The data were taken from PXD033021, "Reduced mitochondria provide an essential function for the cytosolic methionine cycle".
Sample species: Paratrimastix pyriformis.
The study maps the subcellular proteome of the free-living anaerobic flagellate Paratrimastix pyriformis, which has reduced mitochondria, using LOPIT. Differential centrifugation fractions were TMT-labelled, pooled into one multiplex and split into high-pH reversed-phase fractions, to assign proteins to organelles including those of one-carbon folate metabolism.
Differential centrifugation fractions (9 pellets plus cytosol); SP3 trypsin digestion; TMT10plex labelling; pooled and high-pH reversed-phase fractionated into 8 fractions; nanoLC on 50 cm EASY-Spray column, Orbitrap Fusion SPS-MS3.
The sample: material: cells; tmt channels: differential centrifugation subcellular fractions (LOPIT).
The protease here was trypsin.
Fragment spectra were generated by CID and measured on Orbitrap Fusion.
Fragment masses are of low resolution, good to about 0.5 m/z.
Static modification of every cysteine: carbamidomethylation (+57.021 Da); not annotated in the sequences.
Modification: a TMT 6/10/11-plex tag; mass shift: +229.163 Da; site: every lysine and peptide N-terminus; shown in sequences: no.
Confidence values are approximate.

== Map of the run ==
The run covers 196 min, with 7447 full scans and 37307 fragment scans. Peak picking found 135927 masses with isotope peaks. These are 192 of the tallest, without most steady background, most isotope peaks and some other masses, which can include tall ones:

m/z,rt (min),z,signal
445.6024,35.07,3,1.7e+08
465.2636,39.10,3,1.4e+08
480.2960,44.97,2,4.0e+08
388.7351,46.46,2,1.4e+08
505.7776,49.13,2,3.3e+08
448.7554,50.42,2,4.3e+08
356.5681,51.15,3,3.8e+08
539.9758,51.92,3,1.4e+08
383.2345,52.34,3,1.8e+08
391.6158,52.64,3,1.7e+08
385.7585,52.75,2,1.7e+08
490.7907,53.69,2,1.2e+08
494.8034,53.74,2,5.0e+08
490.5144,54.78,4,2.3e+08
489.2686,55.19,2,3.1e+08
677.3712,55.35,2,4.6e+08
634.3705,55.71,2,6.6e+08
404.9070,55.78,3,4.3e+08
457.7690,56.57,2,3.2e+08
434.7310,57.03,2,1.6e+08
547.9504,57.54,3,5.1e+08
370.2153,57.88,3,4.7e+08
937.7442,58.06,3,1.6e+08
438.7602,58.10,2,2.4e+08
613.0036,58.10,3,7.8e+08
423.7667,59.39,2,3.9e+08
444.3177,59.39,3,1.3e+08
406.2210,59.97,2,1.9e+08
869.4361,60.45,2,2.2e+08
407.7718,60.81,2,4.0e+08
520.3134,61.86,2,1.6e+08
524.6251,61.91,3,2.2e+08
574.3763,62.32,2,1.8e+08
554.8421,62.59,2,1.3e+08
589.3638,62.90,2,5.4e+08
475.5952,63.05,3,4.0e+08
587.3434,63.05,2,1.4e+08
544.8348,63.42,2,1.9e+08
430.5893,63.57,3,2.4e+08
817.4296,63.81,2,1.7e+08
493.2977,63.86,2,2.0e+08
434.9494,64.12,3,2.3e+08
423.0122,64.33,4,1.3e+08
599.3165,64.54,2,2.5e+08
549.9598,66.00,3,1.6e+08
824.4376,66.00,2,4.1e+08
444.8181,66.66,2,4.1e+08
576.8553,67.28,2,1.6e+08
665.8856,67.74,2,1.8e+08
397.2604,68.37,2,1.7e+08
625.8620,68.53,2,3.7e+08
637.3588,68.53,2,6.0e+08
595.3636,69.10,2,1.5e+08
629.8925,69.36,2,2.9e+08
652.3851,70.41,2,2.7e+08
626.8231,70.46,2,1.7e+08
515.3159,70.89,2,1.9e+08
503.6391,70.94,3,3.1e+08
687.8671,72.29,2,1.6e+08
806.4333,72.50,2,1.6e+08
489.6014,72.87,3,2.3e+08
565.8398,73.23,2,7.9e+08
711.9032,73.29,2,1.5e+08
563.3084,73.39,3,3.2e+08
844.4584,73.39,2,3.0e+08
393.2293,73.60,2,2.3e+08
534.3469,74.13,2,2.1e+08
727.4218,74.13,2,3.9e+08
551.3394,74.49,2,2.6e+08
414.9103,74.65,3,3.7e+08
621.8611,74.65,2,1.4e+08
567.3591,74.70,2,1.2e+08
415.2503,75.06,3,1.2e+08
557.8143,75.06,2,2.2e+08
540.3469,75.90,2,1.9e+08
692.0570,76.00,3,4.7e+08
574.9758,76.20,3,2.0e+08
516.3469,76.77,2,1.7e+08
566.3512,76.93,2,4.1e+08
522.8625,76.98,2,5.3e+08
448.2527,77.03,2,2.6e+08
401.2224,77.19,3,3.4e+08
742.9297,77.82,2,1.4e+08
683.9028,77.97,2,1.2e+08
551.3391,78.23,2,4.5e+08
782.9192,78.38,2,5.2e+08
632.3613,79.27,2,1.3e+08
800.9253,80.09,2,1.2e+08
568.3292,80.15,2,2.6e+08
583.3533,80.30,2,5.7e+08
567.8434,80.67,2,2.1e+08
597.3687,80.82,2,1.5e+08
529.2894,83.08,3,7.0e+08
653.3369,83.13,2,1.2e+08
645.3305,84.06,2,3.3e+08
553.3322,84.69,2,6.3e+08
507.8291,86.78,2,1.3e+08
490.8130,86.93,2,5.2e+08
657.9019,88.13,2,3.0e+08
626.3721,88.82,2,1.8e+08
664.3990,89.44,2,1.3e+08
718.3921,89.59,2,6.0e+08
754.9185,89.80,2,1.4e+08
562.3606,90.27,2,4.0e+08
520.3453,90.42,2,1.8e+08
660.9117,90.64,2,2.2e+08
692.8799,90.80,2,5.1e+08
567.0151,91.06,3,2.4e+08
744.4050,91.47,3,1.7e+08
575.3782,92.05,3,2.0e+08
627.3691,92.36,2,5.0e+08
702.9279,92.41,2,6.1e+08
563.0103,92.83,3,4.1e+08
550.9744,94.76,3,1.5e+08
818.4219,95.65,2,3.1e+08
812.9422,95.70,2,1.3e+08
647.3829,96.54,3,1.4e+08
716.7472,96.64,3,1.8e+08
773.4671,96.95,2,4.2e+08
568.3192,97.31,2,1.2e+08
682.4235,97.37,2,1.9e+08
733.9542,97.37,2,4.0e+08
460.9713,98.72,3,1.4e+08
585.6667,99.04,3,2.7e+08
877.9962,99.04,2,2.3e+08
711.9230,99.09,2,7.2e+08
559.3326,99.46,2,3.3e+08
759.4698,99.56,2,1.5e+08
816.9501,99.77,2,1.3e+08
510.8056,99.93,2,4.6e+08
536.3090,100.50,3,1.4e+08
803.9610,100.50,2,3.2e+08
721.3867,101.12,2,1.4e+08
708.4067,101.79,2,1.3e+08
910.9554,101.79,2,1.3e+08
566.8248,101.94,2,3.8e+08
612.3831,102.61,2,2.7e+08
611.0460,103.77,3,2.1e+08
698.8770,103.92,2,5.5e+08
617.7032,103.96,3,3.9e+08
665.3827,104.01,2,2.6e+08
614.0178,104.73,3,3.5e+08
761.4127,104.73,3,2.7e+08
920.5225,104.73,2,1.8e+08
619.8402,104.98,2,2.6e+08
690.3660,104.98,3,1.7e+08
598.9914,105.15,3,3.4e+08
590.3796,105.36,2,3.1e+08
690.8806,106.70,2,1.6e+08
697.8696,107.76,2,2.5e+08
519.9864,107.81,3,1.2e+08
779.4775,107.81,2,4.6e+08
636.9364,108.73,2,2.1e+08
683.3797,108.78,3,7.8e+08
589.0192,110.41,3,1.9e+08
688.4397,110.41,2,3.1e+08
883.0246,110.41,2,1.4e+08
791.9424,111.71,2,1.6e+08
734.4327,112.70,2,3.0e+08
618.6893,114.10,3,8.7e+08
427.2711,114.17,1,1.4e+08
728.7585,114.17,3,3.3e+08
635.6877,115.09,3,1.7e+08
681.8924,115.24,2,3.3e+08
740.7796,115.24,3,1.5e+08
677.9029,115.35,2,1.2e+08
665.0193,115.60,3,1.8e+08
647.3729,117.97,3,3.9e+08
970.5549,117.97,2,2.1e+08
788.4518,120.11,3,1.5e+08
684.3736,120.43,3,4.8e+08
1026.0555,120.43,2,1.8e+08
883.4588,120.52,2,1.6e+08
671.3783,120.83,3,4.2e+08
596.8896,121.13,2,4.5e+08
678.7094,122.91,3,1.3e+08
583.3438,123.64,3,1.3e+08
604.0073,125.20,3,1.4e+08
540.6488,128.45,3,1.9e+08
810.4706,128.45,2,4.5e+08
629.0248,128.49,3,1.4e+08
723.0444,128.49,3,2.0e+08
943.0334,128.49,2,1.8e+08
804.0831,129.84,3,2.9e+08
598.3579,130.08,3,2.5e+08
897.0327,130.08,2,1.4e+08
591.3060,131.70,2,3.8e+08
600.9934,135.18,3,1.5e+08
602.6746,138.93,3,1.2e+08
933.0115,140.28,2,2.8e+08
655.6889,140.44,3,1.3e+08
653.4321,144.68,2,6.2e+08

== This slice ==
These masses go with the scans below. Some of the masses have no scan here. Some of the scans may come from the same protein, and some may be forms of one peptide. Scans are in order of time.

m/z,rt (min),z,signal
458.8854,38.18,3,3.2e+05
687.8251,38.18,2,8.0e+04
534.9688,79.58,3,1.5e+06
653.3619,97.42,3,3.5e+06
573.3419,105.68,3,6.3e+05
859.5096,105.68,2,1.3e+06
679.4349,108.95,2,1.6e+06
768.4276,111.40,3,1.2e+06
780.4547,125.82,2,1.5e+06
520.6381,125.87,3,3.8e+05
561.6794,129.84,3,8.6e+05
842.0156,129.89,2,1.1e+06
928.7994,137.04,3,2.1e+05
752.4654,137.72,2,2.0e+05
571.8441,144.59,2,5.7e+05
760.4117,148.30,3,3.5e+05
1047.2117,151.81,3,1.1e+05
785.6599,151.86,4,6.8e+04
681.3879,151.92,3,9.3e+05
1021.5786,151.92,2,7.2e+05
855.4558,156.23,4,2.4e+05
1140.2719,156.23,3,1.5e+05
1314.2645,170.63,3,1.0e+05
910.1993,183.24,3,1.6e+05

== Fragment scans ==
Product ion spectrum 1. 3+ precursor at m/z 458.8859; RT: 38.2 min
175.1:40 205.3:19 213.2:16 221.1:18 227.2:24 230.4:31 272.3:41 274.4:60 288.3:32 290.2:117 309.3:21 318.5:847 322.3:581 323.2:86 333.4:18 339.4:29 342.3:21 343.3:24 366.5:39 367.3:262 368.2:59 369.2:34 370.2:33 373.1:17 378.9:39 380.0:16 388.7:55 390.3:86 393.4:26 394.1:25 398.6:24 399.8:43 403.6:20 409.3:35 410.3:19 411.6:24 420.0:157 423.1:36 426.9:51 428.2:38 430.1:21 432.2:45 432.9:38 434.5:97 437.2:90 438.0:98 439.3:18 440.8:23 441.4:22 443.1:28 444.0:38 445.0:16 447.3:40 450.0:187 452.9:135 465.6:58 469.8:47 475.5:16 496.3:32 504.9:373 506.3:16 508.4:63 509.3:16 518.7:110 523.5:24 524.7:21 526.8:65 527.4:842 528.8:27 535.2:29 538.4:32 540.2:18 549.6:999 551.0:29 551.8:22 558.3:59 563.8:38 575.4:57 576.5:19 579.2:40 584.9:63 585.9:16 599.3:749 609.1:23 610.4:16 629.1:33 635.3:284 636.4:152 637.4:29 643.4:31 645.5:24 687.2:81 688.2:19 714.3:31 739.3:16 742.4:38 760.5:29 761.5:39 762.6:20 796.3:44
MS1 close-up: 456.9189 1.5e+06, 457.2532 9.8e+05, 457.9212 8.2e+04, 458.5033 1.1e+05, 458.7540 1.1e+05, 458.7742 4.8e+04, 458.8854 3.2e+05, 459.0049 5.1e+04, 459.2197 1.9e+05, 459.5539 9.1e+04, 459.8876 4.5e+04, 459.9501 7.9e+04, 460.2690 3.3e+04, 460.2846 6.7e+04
Peptide call: HPDCQADFR
Posterior probability: 99%
Source protein: Uncharacterized protein (PAPYR_4138, A0ABQ8UKK4)
Fragment matches:
ion	m/z
y1	175.1
y2	322.3
y3	437.2
y4	508.4
y5++	318.5
y6	796.3
y8++	504.9
b1	367.3
b3++	290.2
b5++	434.5
b7++	527.4
parent-H2O+++	452.9
b1 13C	368.2
y4 13C	509.3

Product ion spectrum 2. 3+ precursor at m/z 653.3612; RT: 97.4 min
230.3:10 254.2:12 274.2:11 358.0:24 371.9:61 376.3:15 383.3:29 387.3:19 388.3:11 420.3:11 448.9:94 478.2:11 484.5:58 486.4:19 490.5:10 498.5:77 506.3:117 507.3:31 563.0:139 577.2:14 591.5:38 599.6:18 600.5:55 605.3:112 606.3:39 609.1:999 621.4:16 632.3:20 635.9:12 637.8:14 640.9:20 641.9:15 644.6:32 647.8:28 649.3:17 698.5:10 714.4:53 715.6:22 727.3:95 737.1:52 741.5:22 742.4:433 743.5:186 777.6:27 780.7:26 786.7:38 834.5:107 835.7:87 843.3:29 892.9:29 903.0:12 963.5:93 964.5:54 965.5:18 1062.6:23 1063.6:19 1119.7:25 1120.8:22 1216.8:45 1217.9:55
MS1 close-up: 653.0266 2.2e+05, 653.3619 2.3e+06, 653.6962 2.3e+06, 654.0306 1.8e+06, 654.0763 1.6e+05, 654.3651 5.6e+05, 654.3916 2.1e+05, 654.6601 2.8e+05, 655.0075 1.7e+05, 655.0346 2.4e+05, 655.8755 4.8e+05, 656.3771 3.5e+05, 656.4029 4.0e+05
Peptide call: FEVHPGVEGQYVIVR
Posterior probability: 99%
Source protein: Uncharacterized protein (PAPYR_4138, A0ABQ8UKK4)
Fragment matches:
ion	m/z
y6	777.6
y7	834.5
y8	963.5
y9	1062.6
y10	1119.7
y11	1216.8
y11++	609.1
y13++	727.3
b2	506.3
b3	605.3
b4	742.4
b4++	371.9
b6++	448.9
b7++	498.5
b8++	563.0
b9++	591.5
b11++	737.1
b12++	786.7
b13++	843.3
a4	714.4
b2 13C	507.3
b3 13C	606.3
b4 13C	743.5
y8 13C	964.5
y9 13C	1063.6
y10 13C	1120.8

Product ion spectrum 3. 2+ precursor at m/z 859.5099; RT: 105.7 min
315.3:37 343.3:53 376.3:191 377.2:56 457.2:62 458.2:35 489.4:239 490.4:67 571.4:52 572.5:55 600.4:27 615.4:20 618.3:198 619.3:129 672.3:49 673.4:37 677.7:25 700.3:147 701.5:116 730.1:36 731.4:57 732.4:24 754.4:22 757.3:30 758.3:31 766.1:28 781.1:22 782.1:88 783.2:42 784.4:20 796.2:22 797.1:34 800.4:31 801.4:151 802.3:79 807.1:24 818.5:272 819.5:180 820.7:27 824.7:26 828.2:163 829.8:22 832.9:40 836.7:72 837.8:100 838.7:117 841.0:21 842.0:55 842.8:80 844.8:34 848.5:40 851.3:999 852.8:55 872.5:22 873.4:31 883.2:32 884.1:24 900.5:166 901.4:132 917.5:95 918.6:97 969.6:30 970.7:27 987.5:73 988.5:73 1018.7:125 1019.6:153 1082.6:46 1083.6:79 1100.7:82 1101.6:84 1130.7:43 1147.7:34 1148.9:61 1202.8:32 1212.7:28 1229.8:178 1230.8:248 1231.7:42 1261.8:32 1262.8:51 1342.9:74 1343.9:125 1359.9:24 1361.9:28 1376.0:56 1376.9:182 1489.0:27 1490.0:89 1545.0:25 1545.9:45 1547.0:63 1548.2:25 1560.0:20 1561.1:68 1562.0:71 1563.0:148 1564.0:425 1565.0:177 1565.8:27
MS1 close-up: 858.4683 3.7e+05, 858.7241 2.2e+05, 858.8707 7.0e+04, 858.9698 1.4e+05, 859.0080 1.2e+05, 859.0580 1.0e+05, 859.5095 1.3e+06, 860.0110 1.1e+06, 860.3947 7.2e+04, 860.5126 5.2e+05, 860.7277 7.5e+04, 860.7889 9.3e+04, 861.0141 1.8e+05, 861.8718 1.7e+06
Peptide call: LNNETVSIELK
Posterior probability: 99%
Source protein: Small nuclear ribonucleoprotein Sm D1 (PAPYR_10527, A0ABQ8UAQ5)
Fragment matches:
ion	m/z
y1	376.3
y2	489.4
y3	618.3
y4	731.4
y5	818.5
y6	917.5
y7	1018.7
y8	1147.7
y9	1261.8
b1	343.3
b2	457.2
b3	571.4
b4	700.3
b5	801.4
b6	900.5
b7	987.5
b8	1100.7
b9	1229.8
b10	1342.9
y3-H2O	600.4
y8-NH3	1130.7
b7-H2O	969.6
b8-H2O	1082.6
b8-NH3	1083.6
b9-NH3	1212.7
a1	315.3
a4	672.3
a6	872.5
y1 13C	377.2
y2 13C	490.4
y4 13C	732.4
b5 13C	802.3
y5 13C	819.5

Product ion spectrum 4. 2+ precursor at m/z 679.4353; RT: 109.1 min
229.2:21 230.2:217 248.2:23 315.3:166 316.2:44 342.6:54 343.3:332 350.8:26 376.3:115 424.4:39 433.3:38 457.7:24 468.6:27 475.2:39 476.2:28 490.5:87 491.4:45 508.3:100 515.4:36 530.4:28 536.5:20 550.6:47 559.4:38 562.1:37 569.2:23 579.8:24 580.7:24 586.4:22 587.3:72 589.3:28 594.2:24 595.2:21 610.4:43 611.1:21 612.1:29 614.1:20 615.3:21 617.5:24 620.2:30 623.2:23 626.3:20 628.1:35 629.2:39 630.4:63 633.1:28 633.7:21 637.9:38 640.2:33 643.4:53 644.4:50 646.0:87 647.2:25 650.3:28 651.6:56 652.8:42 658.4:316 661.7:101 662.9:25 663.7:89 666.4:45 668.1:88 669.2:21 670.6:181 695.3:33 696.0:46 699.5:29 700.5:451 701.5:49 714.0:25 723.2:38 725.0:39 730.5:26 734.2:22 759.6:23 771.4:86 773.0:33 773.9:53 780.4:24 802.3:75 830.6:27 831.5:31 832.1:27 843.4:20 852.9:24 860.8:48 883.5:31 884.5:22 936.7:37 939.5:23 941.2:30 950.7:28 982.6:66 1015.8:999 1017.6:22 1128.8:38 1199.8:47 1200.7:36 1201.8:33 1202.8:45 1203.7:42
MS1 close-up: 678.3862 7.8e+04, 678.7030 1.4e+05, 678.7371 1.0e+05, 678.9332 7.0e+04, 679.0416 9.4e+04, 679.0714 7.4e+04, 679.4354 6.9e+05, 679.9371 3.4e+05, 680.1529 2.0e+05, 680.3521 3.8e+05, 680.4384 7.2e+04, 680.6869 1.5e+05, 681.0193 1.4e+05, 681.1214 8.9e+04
Peptide call: LPFAPQVK
Posterior probability: 50%
Source protein: Transcription factor TFIIIB component b (PAPYR_2257, A0ABQ8UQW2), if the peptide is right
Fragment matches:
ion	m/z
y1	376.3
y4	700.5
y5	771.4
y7	1015.8
y7++	508.3
b1	343.3
b3	587.3
b4	658.4
b6	883.5
b7	982.6
y3-NH3	586.4
a1	315.3
a3	559.4
parent-H2O++	670.6
y4 13C	701.5
b6 13C	884.5

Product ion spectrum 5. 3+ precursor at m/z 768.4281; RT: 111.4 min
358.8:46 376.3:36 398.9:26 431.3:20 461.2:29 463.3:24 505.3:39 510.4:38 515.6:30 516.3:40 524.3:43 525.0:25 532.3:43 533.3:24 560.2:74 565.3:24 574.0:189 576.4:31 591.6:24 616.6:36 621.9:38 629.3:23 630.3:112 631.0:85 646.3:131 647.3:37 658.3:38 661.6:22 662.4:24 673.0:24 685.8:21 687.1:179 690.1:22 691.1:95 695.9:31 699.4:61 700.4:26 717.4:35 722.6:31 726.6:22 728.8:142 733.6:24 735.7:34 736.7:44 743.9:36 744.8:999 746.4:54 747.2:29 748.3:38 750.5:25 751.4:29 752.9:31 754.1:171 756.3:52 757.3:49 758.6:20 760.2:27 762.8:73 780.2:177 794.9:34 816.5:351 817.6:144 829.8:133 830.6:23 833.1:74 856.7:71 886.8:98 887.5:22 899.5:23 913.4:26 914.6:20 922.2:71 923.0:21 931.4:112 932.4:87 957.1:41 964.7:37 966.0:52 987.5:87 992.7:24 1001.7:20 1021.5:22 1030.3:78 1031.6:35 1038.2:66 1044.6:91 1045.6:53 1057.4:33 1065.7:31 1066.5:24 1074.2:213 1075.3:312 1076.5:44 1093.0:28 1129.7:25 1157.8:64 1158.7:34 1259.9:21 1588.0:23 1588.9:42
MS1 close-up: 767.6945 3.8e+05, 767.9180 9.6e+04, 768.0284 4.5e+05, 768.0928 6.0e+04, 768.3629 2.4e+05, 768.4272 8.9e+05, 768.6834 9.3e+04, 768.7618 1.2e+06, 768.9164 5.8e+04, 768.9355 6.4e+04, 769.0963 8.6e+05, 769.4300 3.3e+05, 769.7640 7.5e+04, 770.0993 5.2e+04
Peptide call: TGATRPYAVILDAVNASAGAR
Posterior probability: 99%
Source protein: Uncharacterized protein (PAPYR_4138, A0ABQ8UKK4)
Fragment matches:
ion	m/z
y5	461.2
y6	532.3
y7	646.3
y9	816.5
y10	931.4
y11	1044.6
y12	1157.8
y16	1588.0
y20++	987.5
b9++	574.0
b10	1259.9
b10++	630.3
b11++	687.1
b12++	744.8
b13++	780.2
b14++	829.8
b15++	886.8
b5-NH3	699.4
a3	431.3
y7 13C	647.3
b5-NH3 13C	700.4
y9 13C	817.6
y11 13C	1045.6
y12 13C	1158.7

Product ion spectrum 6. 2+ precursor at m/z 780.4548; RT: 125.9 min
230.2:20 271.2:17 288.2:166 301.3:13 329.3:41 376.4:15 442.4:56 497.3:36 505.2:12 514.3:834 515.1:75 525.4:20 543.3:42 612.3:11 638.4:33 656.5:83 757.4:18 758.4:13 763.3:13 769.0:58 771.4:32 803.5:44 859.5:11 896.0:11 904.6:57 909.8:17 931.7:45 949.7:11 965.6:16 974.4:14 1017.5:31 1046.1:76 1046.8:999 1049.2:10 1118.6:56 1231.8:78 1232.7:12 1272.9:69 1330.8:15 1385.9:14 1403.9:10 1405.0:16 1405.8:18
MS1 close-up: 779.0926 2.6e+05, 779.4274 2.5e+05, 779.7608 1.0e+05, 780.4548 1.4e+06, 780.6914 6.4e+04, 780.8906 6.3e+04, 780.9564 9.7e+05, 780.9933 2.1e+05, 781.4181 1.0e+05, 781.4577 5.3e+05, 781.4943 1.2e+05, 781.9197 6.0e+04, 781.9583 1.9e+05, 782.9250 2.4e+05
Peptide call: VITIFQDPEIR
Posterior probability: 99%
Source protein: Uncharacterized protein (PAPYR_4138, A0ABQ8UKK4)
Fragment matches:
ion	m/z
y2	288.2
y4	514.3
y7	904.6
y8	1017.5
y9	1118.6
y10	1231.8
b1	329.3
b2	442.4
b3	543.3
b4	656.5
b5	803.5
b6	931.7
b7	1046.8
b9	1272.9
y4-NH3	497.3
b3-H2O	525.4
b4-H2O	638.4
parent-H2O++	771.4
y4 13C	515.1
y10 13C	1232.7

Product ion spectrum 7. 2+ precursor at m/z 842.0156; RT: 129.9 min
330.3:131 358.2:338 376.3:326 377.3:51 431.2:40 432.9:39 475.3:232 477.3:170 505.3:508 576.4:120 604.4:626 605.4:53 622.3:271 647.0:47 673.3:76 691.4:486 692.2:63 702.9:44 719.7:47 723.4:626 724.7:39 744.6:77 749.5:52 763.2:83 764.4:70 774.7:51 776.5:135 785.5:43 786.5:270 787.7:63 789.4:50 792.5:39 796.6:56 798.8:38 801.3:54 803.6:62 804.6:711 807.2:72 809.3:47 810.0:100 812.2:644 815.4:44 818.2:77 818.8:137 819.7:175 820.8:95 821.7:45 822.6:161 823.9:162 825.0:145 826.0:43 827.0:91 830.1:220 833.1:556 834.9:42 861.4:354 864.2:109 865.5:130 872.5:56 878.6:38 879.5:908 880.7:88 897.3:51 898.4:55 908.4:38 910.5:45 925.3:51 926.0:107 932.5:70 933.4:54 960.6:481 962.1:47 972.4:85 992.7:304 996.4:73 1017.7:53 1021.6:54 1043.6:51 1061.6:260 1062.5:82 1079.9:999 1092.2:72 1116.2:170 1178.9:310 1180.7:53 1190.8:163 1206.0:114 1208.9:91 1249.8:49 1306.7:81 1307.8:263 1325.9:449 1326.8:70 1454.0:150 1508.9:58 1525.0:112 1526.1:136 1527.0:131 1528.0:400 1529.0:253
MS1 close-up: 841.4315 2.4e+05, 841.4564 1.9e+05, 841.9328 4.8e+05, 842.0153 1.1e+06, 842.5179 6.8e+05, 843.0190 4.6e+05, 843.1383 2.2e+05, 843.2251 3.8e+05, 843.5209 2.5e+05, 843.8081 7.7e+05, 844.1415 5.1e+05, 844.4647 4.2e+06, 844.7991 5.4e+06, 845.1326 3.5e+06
Peptide call: QFVSLGVTFVK
Posterior probability: 99%
Source protein: tryptophan--tRNA ligase (PAPYR_5765, A0ABQ8UH60)
Fragment matches:
ion	m/z
y1	376.3
y2	475.3
y3	622.3
y4	723.4
y5	822.6
y6	879.5
y7	992.7
y8	1079.9
y9	1178.9
y10	1325.9
b1	358.2
b2	505.3
b3	604.4
b4	691.4
b5	804.6
b6	861.4
b7	960.6
b8	1061.6
b10	1307.8
b4-H2O	673.3
b5-H2O	786.5
b8-H2O	1043.6
a1	330.3
a2	477.3
a3	576.4
a5	776.5
a9	1180.7
parent-H2O++	833.1
y1 13C	377.3
b4 13C	692.2
b5-H2O 13C	787.7
y6 13C	880.7
b8 13C	1062.5
y10 13C	1326.8

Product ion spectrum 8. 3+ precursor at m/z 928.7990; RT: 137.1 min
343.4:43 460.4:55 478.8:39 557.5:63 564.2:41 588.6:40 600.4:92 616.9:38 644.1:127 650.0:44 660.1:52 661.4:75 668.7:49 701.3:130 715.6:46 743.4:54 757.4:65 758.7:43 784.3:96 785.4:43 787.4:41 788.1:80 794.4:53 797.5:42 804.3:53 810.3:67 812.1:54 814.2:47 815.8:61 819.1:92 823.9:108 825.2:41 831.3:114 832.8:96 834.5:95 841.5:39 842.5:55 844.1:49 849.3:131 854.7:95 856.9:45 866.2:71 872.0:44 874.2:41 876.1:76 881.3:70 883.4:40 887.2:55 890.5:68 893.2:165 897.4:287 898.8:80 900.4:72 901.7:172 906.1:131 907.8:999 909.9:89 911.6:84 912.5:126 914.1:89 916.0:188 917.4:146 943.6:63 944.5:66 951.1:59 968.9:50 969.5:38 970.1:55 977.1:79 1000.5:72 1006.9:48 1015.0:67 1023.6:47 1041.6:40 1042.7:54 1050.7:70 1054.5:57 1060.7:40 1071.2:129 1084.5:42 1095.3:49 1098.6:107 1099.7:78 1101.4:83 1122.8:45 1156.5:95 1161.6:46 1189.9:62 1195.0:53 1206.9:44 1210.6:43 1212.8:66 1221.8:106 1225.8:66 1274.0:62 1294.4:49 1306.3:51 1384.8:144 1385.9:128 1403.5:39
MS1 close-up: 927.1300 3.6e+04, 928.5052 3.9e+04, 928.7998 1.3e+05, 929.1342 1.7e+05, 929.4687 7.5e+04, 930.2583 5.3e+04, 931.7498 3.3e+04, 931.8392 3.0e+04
Peptide call: IWDVVTGVLGDTGEHQM(ox)TPEQAR
Posterior probability: 99%
Source protein: tryptophan--tRNA ligase (PAPYR_5765, A0ABQ8UH60)
Fragment matches:
ion	m/z
y5	600.4
y6	701.3
y16++	893.2
y20++	1071.2
y22++	1221.8
b1	343.4
b3	644.1
b5	842.5
b6	943.6
b7	1000.5
b9	1212.8
b11	1384.8
y7-NH3	831.3
y15-H2O++	834.5
y17-H2O++	912.5
b11 13C	1385.9

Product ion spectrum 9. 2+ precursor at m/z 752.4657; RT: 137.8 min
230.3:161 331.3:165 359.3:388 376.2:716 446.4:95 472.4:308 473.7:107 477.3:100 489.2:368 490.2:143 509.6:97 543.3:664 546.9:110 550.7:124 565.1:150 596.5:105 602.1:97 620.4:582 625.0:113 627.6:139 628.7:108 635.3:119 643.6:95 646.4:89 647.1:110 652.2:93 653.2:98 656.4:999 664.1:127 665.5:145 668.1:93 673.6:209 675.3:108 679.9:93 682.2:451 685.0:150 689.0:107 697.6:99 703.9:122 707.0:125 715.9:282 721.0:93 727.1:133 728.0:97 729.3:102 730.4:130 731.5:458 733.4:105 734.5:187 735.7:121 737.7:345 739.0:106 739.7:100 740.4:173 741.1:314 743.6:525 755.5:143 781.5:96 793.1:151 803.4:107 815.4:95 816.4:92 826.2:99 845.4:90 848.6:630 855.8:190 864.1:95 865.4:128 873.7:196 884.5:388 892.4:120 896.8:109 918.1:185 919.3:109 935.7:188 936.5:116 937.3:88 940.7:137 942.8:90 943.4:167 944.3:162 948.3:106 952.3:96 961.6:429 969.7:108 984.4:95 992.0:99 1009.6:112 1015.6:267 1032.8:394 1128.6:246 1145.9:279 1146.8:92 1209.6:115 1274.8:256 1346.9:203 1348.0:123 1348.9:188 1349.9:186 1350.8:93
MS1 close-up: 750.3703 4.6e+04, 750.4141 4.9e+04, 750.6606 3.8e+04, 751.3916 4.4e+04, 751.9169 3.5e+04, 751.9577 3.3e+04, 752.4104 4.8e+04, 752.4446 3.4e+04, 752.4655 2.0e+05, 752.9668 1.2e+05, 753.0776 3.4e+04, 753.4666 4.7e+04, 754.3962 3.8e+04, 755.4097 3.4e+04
Peptide call: ELALVEMLK
Posterior probability: 99%
Source protein: DExH-box ATP-dependent RNA helicase DExH7 (PAPYR_6124, A0ABQ8UID4)
Fragment matches:
ion	m/z
y1	376.2
y2	489.2
y3	620.4
y5	848.6
y6	961.6
y7	1032.8
y8	1145.9
b1	359.3
b2	472.4
b3	543.3
b4	656.4
b5	755.5
b6	884.5
b7	1015.6
b8	1128.6
a1	331.3
parent-H2O++	743.6
y2 13C	490.2
y8 13C	1146.8

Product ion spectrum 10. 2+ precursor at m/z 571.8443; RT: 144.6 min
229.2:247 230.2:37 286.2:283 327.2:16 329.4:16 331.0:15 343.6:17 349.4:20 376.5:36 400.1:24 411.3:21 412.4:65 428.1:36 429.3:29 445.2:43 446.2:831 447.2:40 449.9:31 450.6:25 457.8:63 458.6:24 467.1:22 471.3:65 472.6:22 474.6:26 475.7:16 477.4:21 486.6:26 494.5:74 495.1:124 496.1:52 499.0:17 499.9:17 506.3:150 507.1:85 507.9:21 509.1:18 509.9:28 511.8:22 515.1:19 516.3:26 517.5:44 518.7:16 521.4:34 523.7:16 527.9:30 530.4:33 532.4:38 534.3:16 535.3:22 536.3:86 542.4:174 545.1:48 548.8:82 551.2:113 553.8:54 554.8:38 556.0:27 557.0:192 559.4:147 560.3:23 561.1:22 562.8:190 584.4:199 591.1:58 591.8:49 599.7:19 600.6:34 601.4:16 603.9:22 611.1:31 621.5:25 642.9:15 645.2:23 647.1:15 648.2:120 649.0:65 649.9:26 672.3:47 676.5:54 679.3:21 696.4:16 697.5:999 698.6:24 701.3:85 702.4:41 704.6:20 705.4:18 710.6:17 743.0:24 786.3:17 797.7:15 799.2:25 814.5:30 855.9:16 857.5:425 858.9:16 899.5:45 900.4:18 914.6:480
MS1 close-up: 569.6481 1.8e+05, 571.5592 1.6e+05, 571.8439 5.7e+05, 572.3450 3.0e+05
Peptide call: VAALICGPL
Posterior probability: 99%
Source protein: Uncharacterized protein (PAPYR_4138, A0ABQ8UKK4)
Fragment matches:
ion	m/z
y2	229.2
y3	286.2
y4	446.2
y5	559.4
y6	672.3
y8	814.5
b3	471.3
b4	584.4
b5	697.5
b6	857.5
b7	914.6
parent-H2O++	562.8
y4 13C	447.2
y5 13C	560.3
b5 13C	698.6

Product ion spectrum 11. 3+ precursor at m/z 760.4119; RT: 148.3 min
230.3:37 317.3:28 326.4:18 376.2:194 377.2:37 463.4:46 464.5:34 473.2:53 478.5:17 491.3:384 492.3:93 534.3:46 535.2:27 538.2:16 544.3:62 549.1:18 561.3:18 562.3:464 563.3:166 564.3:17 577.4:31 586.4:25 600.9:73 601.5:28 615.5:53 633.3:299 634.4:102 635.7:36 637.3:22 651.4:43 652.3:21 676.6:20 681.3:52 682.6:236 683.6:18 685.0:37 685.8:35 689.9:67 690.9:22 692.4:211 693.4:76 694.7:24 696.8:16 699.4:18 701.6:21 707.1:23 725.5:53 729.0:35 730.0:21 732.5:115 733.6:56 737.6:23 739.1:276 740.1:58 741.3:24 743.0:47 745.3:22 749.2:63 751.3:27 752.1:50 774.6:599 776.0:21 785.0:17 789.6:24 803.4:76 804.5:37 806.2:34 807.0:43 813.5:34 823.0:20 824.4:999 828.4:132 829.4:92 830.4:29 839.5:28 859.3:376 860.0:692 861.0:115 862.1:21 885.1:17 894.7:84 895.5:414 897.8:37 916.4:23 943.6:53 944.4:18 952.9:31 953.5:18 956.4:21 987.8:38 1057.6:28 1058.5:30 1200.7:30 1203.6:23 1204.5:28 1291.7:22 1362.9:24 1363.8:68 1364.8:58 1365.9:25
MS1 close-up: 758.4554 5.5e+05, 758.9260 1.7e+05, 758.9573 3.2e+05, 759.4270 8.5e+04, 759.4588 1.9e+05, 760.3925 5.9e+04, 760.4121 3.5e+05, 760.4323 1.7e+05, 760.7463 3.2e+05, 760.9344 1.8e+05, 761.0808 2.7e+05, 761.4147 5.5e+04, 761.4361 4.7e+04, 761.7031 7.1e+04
Peptide call: DQLEQLDEYIAVAADK
Posterior probability: 99%
Source protein: B-box zinc finger family protein (PAPYR_10271, A0ABQ8UBB8)
Fragment matches:
ion	m/z
y1	376.2
y2	491.3
y3	562.3
y4	633.3
y5	732.5
y6	803.4
b3	586.4
b6	956.4
b8	1200.7
b9++	682.6
b10++	739.1
b11++	774.6
b12++	824.4
b13++	859.3
y3-H2O	544.3
b14++ or y14-H2O++	894.7
y1 13C	377.2
y2 13C	492.3
y3 13C	563.3
y4 13C	634.4
y5 13C	733.6
y6 13C	804.5

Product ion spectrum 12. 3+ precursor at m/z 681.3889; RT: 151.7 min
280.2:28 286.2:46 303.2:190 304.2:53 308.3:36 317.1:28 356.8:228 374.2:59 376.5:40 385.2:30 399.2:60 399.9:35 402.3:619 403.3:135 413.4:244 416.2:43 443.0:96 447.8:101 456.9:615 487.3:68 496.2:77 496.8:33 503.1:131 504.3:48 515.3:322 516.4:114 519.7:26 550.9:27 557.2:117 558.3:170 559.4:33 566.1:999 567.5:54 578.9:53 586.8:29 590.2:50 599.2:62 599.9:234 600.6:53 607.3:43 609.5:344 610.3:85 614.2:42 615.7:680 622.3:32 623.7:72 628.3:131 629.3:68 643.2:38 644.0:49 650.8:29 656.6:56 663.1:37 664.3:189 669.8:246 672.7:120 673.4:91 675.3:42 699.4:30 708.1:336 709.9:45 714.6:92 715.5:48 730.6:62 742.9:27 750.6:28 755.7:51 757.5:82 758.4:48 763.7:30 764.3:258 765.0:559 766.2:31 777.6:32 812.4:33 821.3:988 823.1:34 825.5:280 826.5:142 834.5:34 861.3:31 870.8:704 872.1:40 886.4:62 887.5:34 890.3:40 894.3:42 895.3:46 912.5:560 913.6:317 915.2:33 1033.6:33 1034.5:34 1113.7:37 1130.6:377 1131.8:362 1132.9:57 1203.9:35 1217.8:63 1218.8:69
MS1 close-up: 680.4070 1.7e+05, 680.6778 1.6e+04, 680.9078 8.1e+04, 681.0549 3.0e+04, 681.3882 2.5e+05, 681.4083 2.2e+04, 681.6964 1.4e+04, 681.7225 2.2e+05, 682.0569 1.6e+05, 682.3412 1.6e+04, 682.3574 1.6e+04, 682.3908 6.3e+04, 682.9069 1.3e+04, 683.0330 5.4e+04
Peptide call: SVAAGPLSPFEELLVQR
Posterior probability: 99%
Source protein: Uncharacterized protein (PAPYR_4138, A0ABQ8UKK4)
Fragment matches:
ion	m/z
y2	303.2
y3	402.3
y4	515.3
y5	628.3
y6	757.5
y7	886.4
y8	1033.6
y9	1130.6
y9++	566.1
y10++	609.5
y12++	714.6
y13++	742.9
b1	317.1
b2	416.2
b3	487.3
b4	558.3
b6++	356.8
b7	825.5
b7++	413.4
b8	912.5
b8++	456.9
b12++	708.1
b13++	764.3
b14++	821.3
b15++	870.8
y2-NH3	286.2
y3-NH3	385.2
b8-H2O++	447.8
y3 13C	403.3
y4 13C	516.4
b4 13C	559.4
y5 13C	629.3
y6 13C	758.4
b7 13C	826.5
y7 13C	887.5
b8 13C	913.6

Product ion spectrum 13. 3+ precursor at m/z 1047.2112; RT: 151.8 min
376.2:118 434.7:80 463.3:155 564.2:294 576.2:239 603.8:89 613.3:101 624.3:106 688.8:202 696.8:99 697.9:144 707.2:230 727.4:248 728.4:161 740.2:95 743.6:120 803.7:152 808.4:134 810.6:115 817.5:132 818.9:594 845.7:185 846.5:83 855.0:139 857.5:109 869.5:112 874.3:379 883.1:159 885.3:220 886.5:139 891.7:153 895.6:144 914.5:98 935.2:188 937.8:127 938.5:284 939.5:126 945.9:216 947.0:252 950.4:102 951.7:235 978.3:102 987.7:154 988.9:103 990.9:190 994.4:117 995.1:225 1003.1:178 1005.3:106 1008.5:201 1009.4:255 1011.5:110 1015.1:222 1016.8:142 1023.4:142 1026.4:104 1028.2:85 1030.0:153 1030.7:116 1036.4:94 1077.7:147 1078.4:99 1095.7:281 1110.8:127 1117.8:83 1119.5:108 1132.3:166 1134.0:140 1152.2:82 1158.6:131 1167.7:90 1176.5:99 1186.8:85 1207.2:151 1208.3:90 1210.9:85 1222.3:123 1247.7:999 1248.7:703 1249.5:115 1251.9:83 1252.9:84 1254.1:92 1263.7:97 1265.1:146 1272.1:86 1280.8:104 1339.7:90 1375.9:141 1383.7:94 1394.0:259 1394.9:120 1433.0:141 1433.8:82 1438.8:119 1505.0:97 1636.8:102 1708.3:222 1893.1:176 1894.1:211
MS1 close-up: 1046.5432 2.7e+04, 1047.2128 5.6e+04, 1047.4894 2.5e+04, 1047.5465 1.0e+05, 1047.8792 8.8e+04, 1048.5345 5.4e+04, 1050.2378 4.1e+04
Peptide call: AAGFMTSLSGQLNEAGQPYLFYTSK
Posterior probability: 99%
Source protein: Uncharacterized protein (PAPYR_4138, A0ABQ8UKK4)
Fragment matches:
ion	m/z
y1	376.2
y2	463.3
y3	564.2
y4	727.4
y6	987.7
y8	1247.7
y15++	994.4
b4	576.2
b5	707.2
b6	808.4
b7	895.6
b8	1008.5
b9	1095.7
b14	1636.8
b14++	818.9
b16++	883.1
b17	1893.1
b17++	947.0
b21++	1207.2
b11-NH3	1263.7
y5 or y13++	874.3
y9 or y23-H2O++	1375.9
y6 13C	988.9
y8 13C	1248.7
b17 13C	1894.1

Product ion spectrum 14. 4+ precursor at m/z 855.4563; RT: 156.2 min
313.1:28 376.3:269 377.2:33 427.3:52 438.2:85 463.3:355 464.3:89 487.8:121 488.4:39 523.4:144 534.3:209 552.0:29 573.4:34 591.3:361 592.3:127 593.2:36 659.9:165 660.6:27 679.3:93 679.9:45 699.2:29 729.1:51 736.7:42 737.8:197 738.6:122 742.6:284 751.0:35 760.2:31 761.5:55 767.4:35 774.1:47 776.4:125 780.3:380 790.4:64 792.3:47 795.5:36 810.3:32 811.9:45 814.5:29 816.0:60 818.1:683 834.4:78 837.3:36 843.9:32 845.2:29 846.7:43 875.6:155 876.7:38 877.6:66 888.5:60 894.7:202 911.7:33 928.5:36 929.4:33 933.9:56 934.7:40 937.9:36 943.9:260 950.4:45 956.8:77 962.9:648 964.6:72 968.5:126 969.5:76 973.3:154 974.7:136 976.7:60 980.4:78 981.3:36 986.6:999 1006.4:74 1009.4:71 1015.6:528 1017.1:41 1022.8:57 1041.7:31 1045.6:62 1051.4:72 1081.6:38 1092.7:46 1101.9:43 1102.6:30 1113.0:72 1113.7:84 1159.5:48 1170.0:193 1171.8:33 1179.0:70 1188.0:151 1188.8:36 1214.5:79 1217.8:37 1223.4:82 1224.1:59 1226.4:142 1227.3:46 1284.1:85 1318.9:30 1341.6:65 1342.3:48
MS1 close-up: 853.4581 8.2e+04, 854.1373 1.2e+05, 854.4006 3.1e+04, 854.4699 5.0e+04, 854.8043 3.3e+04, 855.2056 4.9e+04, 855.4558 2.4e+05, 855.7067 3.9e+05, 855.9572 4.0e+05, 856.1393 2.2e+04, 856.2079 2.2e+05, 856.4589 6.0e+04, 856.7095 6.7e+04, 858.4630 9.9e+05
Peptide call: VDAFNVVAGDTGVDYDKLIDDFGASK
Posterior probability: 99%
Source protein: tryptophan--tRNA ligase (PAPYR_5765, A0ABQ8UH60)
Fragment matches:
ion	m/z
y1	376.3
y2	463.3
y3	534.3
y4	591.3
y7	968.5
y8	1081.6
y13++	973.3
y18++	1188.0
y19++	1223.4
b5	776.4
b6	875.6
b6++	438.2
b7	974.7
b7++	487.8
b8	1045.6
b8++	523.4
b9	1102.6
b11	1318.9
b11++	659.9
b13++	737.8
b18++	1170.0
b19++	1226.4
b20++	1284.1
y4-H2O	573.4
y1 13C	377.2
y2 13C	464.3
y4 13C	592.3
b6 13C	876.7
y7 13C	969.5

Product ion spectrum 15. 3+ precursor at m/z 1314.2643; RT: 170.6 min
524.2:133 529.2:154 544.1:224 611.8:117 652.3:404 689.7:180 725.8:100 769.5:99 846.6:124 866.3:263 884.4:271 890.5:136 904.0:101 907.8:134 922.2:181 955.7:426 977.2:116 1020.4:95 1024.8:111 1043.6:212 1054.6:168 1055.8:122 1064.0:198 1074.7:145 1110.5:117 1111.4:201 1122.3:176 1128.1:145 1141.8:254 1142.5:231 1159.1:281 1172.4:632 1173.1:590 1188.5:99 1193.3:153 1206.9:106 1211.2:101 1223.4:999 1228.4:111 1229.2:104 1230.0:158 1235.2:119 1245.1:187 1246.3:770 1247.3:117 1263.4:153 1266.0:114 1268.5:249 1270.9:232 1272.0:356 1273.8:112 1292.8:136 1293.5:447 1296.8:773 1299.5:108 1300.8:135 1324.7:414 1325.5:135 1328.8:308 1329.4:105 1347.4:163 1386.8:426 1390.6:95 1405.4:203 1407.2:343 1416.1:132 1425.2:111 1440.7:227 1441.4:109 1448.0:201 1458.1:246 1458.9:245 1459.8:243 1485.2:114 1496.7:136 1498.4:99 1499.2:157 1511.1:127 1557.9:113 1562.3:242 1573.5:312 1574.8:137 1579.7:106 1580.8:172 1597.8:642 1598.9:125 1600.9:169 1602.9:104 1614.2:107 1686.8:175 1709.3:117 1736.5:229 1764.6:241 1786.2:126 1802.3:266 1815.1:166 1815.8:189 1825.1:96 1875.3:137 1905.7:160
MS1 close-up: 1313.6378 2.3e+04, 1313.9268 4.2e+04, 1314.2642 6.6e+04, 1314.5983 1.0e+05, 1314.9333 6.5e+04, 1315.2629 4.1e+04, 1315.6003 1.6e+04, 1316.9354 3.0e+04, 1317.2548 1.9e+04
Peptide call: GGEAAEDLADLDADLEDADQVTGDTLDEDVQWYR isolated at M+1
Posterior probability: 95%
Runners-up: GGEAAEDLADLDADLEDADQ(deam)VTGDTLDEDVQWYR 5%
Either deamidation, or the instrument picked a heavier isotope.
Source protein: Small nuclear ribonucleoprotein Sm D1 (PAPYR_10527, A0ABQ8UAQ5)
Fragment matches for the first candidate:
ion	m/z
y3	524.2
y4	652.3
y6	866.3
y8	1110.5
y10	1324.7
y12	1496.7
y13	1597.8
y15	1825.1
y19++	1128.1
b9	1043.6
b11	1272.0
b12	1386.8
b16	1815.1
b21++	1172.4
y13-NH3	1580.8

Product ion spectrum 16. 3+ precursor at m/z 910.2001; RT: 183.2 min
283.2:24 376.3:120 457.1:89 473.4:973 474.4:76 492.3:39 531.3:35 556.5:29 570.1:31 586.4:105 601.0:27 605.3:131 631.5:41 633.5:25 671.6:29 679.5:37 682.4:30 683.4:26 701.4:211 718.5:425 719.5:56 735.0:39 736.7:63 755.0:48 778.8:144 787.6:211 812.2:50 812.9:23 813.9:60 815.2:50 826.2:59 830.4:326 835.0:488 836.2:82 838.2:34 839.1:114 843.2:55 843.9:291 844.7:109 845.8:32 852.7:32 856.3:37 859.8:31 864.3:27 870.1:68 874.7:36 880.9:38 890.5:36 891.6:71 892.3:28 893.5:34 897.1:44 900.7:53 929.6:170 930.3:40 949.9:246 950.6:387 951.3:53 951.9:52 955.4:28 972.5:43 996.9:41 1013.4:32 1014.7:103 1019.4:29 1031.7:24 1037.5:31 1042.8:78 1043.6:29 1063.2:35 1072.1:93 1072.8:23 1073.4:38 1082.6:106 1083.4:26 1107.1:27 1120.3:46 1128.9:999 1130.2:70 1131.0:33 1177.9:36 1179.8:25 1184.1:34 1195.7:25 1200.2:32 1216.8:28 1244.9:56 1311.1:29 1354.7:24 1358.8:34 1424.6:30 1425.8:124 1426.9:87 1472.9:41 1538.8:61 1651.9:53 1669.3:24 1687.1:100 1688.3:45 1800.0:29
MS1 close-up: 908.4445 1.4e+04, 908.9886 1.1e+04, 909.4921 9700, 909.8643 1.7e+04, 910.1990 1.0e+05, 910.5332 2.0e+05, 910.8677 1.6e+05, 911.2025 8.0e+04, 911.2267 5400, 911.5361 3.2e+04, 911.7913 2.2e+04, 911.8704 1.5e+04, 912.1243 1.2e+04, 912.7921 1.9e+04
Peptide call: YVILPDSLNLDTLLVEDLPK
Posterior probability: 99%
Source protein: Small nuclear ribonucleoprotein Sm D1 (PAPYR_10527, A0ABQ8UAQ5)
Fragment matches:
ion	m/z
y1	376.3
y2	473.4
y3	586.4
y4	701.4
y5	830.4
y6	929.6
y7	1042.8
b2	492.3
b3	605.3
b4	718.5
b9	1244.9
b10++	679.5
b11	1472.9
b13	1687.1
b13++	843.9
b14	1800.0
b15++	949.9
b16++	1014.7
b17++	1072.1
b18++	1128.9
b13-H2O++	835.0
b12++ or a5	787.6
b4 13C	719.5

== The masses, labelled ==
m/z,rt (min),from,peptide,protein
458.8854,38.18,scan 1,HPDCQADFR,Uncharacterized protein (A0ABQ8UKK4)
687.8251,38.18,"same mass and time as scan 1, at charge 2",HPDCQADFR,Uncharacterized protein (A0ABQ8UKK4)
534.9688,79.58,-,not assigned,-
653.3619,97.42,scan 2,FEVHPGVEGQYVIVR,Uncharacterized protein (A0ABQ8UKK4)
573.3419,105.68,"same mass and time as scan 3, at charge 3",LNNETVSIELK,Small nuclear ribonucleoprotein Sm D1 (A0ABQ8UAQ5)
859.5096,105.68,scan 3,LNNETVSIELK,Small nuclear ribonucleoprotein Sm D1 (A0ABQ8UAQ5)
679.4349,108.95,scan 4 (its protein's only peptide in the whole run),LPFAPQVK (only a guess),"Transcription factor TFIIIB component b (A0ABQ8UQW2), if the peptide is right (rests on one peptide)"
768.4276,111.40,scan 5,TGATRPYAVILDAVNASAGAR,Uncharacterized protein (A0ABQ8UKK4)
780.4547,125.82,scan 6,VITIFQDPEIR,Uncharacterized protein (A0ABQ8UKK4)
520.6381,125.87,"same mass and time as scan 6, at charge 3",VITIFQDPEIR,Uncharacterized protein (A0ABQ8UKK4)
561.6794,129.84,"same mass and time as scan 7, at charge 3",QFVSLGVTFVK,tryptophan--tRNA ligase (A0ABQ8UH60)
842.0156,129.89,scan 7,QFVSLGVTFVK,tryptophan--tRNA ligase (A0ABQ8UH60)
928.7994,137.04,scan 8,IWDVVTGVLGDTGEHQM(ox)TPEQAR,tryptophan--tRNA ligase (A0ABQ8UH60)
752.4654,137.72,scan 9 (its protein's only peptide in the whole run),ELALVEMLK,DExH-box ATP-dependent RNA helicase DExH7 (A0ABQ8UID4) (rests on one peptide)
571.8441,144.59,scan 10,VAALICGPL,Uncharacterized protein (A0ABQ8UKK4)
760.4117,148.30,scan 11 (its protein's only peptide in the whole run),DQLEQLDEYIAVAADK,B-box zinc finger family protein (A0ABQ8UBB8) (rests on one peptide)
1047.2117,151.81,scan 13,AAGFMTSLSGQLNEAGQPYLFYTSK,Uncharacterized protein (A0ABQ8UKK4)
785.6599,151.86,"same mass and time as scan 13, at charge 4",AAGFMTSLSGQLNEAGQPYLFYTSK,Uncharacterized protein (A0ABQ8UKK4)
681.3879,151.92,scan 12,SVAAGPLSPFEELLVQR,Uncharacterized protein (A0ABQ8UKK4)
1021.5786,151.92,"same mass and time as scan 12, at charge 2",SVAAGPLSPFEELLVQR,Uncharacterized protein (A0ABQ8UKK4)
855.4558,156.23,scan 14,VDAFNVVAGDTGVDYDKLIDDFGASK,tryptophan--tRNA ligase (A0ABQ8UH60)
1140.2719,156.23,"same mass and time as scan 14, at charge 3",VDAFNVVAGDTGVDYDKLIDDFGASK,tryptophan--tRNA ligase (A0ABQ8UH60)
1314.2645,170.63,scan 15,GGEAAEDLADLDADLEDADQVTGDTLDEDVQWYR isolated at M+1,Small nuclear ribonucleoprotein Sm D1 (A0ABQ8UAQ5)
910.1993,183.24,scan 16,YVILPDSLNLDTLLVEDLPK,Small nuclear ribonucleoprotein Sm D1 (A0ABQ8UAQ5)

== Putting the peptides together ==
- Scans 1, 2, 5, 6, 10, 12 and 13: 7 peptides of Uncharacterized protein (PAPYR_4138, A0ABQ8UKK4). These scans cover residues 102-112, 124-148, 422-436, 630-650, 756-772, 850-858 and 1194-1202 of its 1290 residues.
- Scans 3, 15 and 16: 3 peptides of Small nuclear ribonucleoprotein Sm D1 (PAPYR_10527, A0ABQ8UAQ5). These scans cover residues 139-172, 268-278 and 325-344 of its 389 residues.
- Scans 7, 8 and 14: 3 peptides of tryptophan--tRNA ligase (PAPYR_5765, A0ABQ8UH60). These scans cover residues 6-31, 535-557 and 593-603 of its 2800 residues.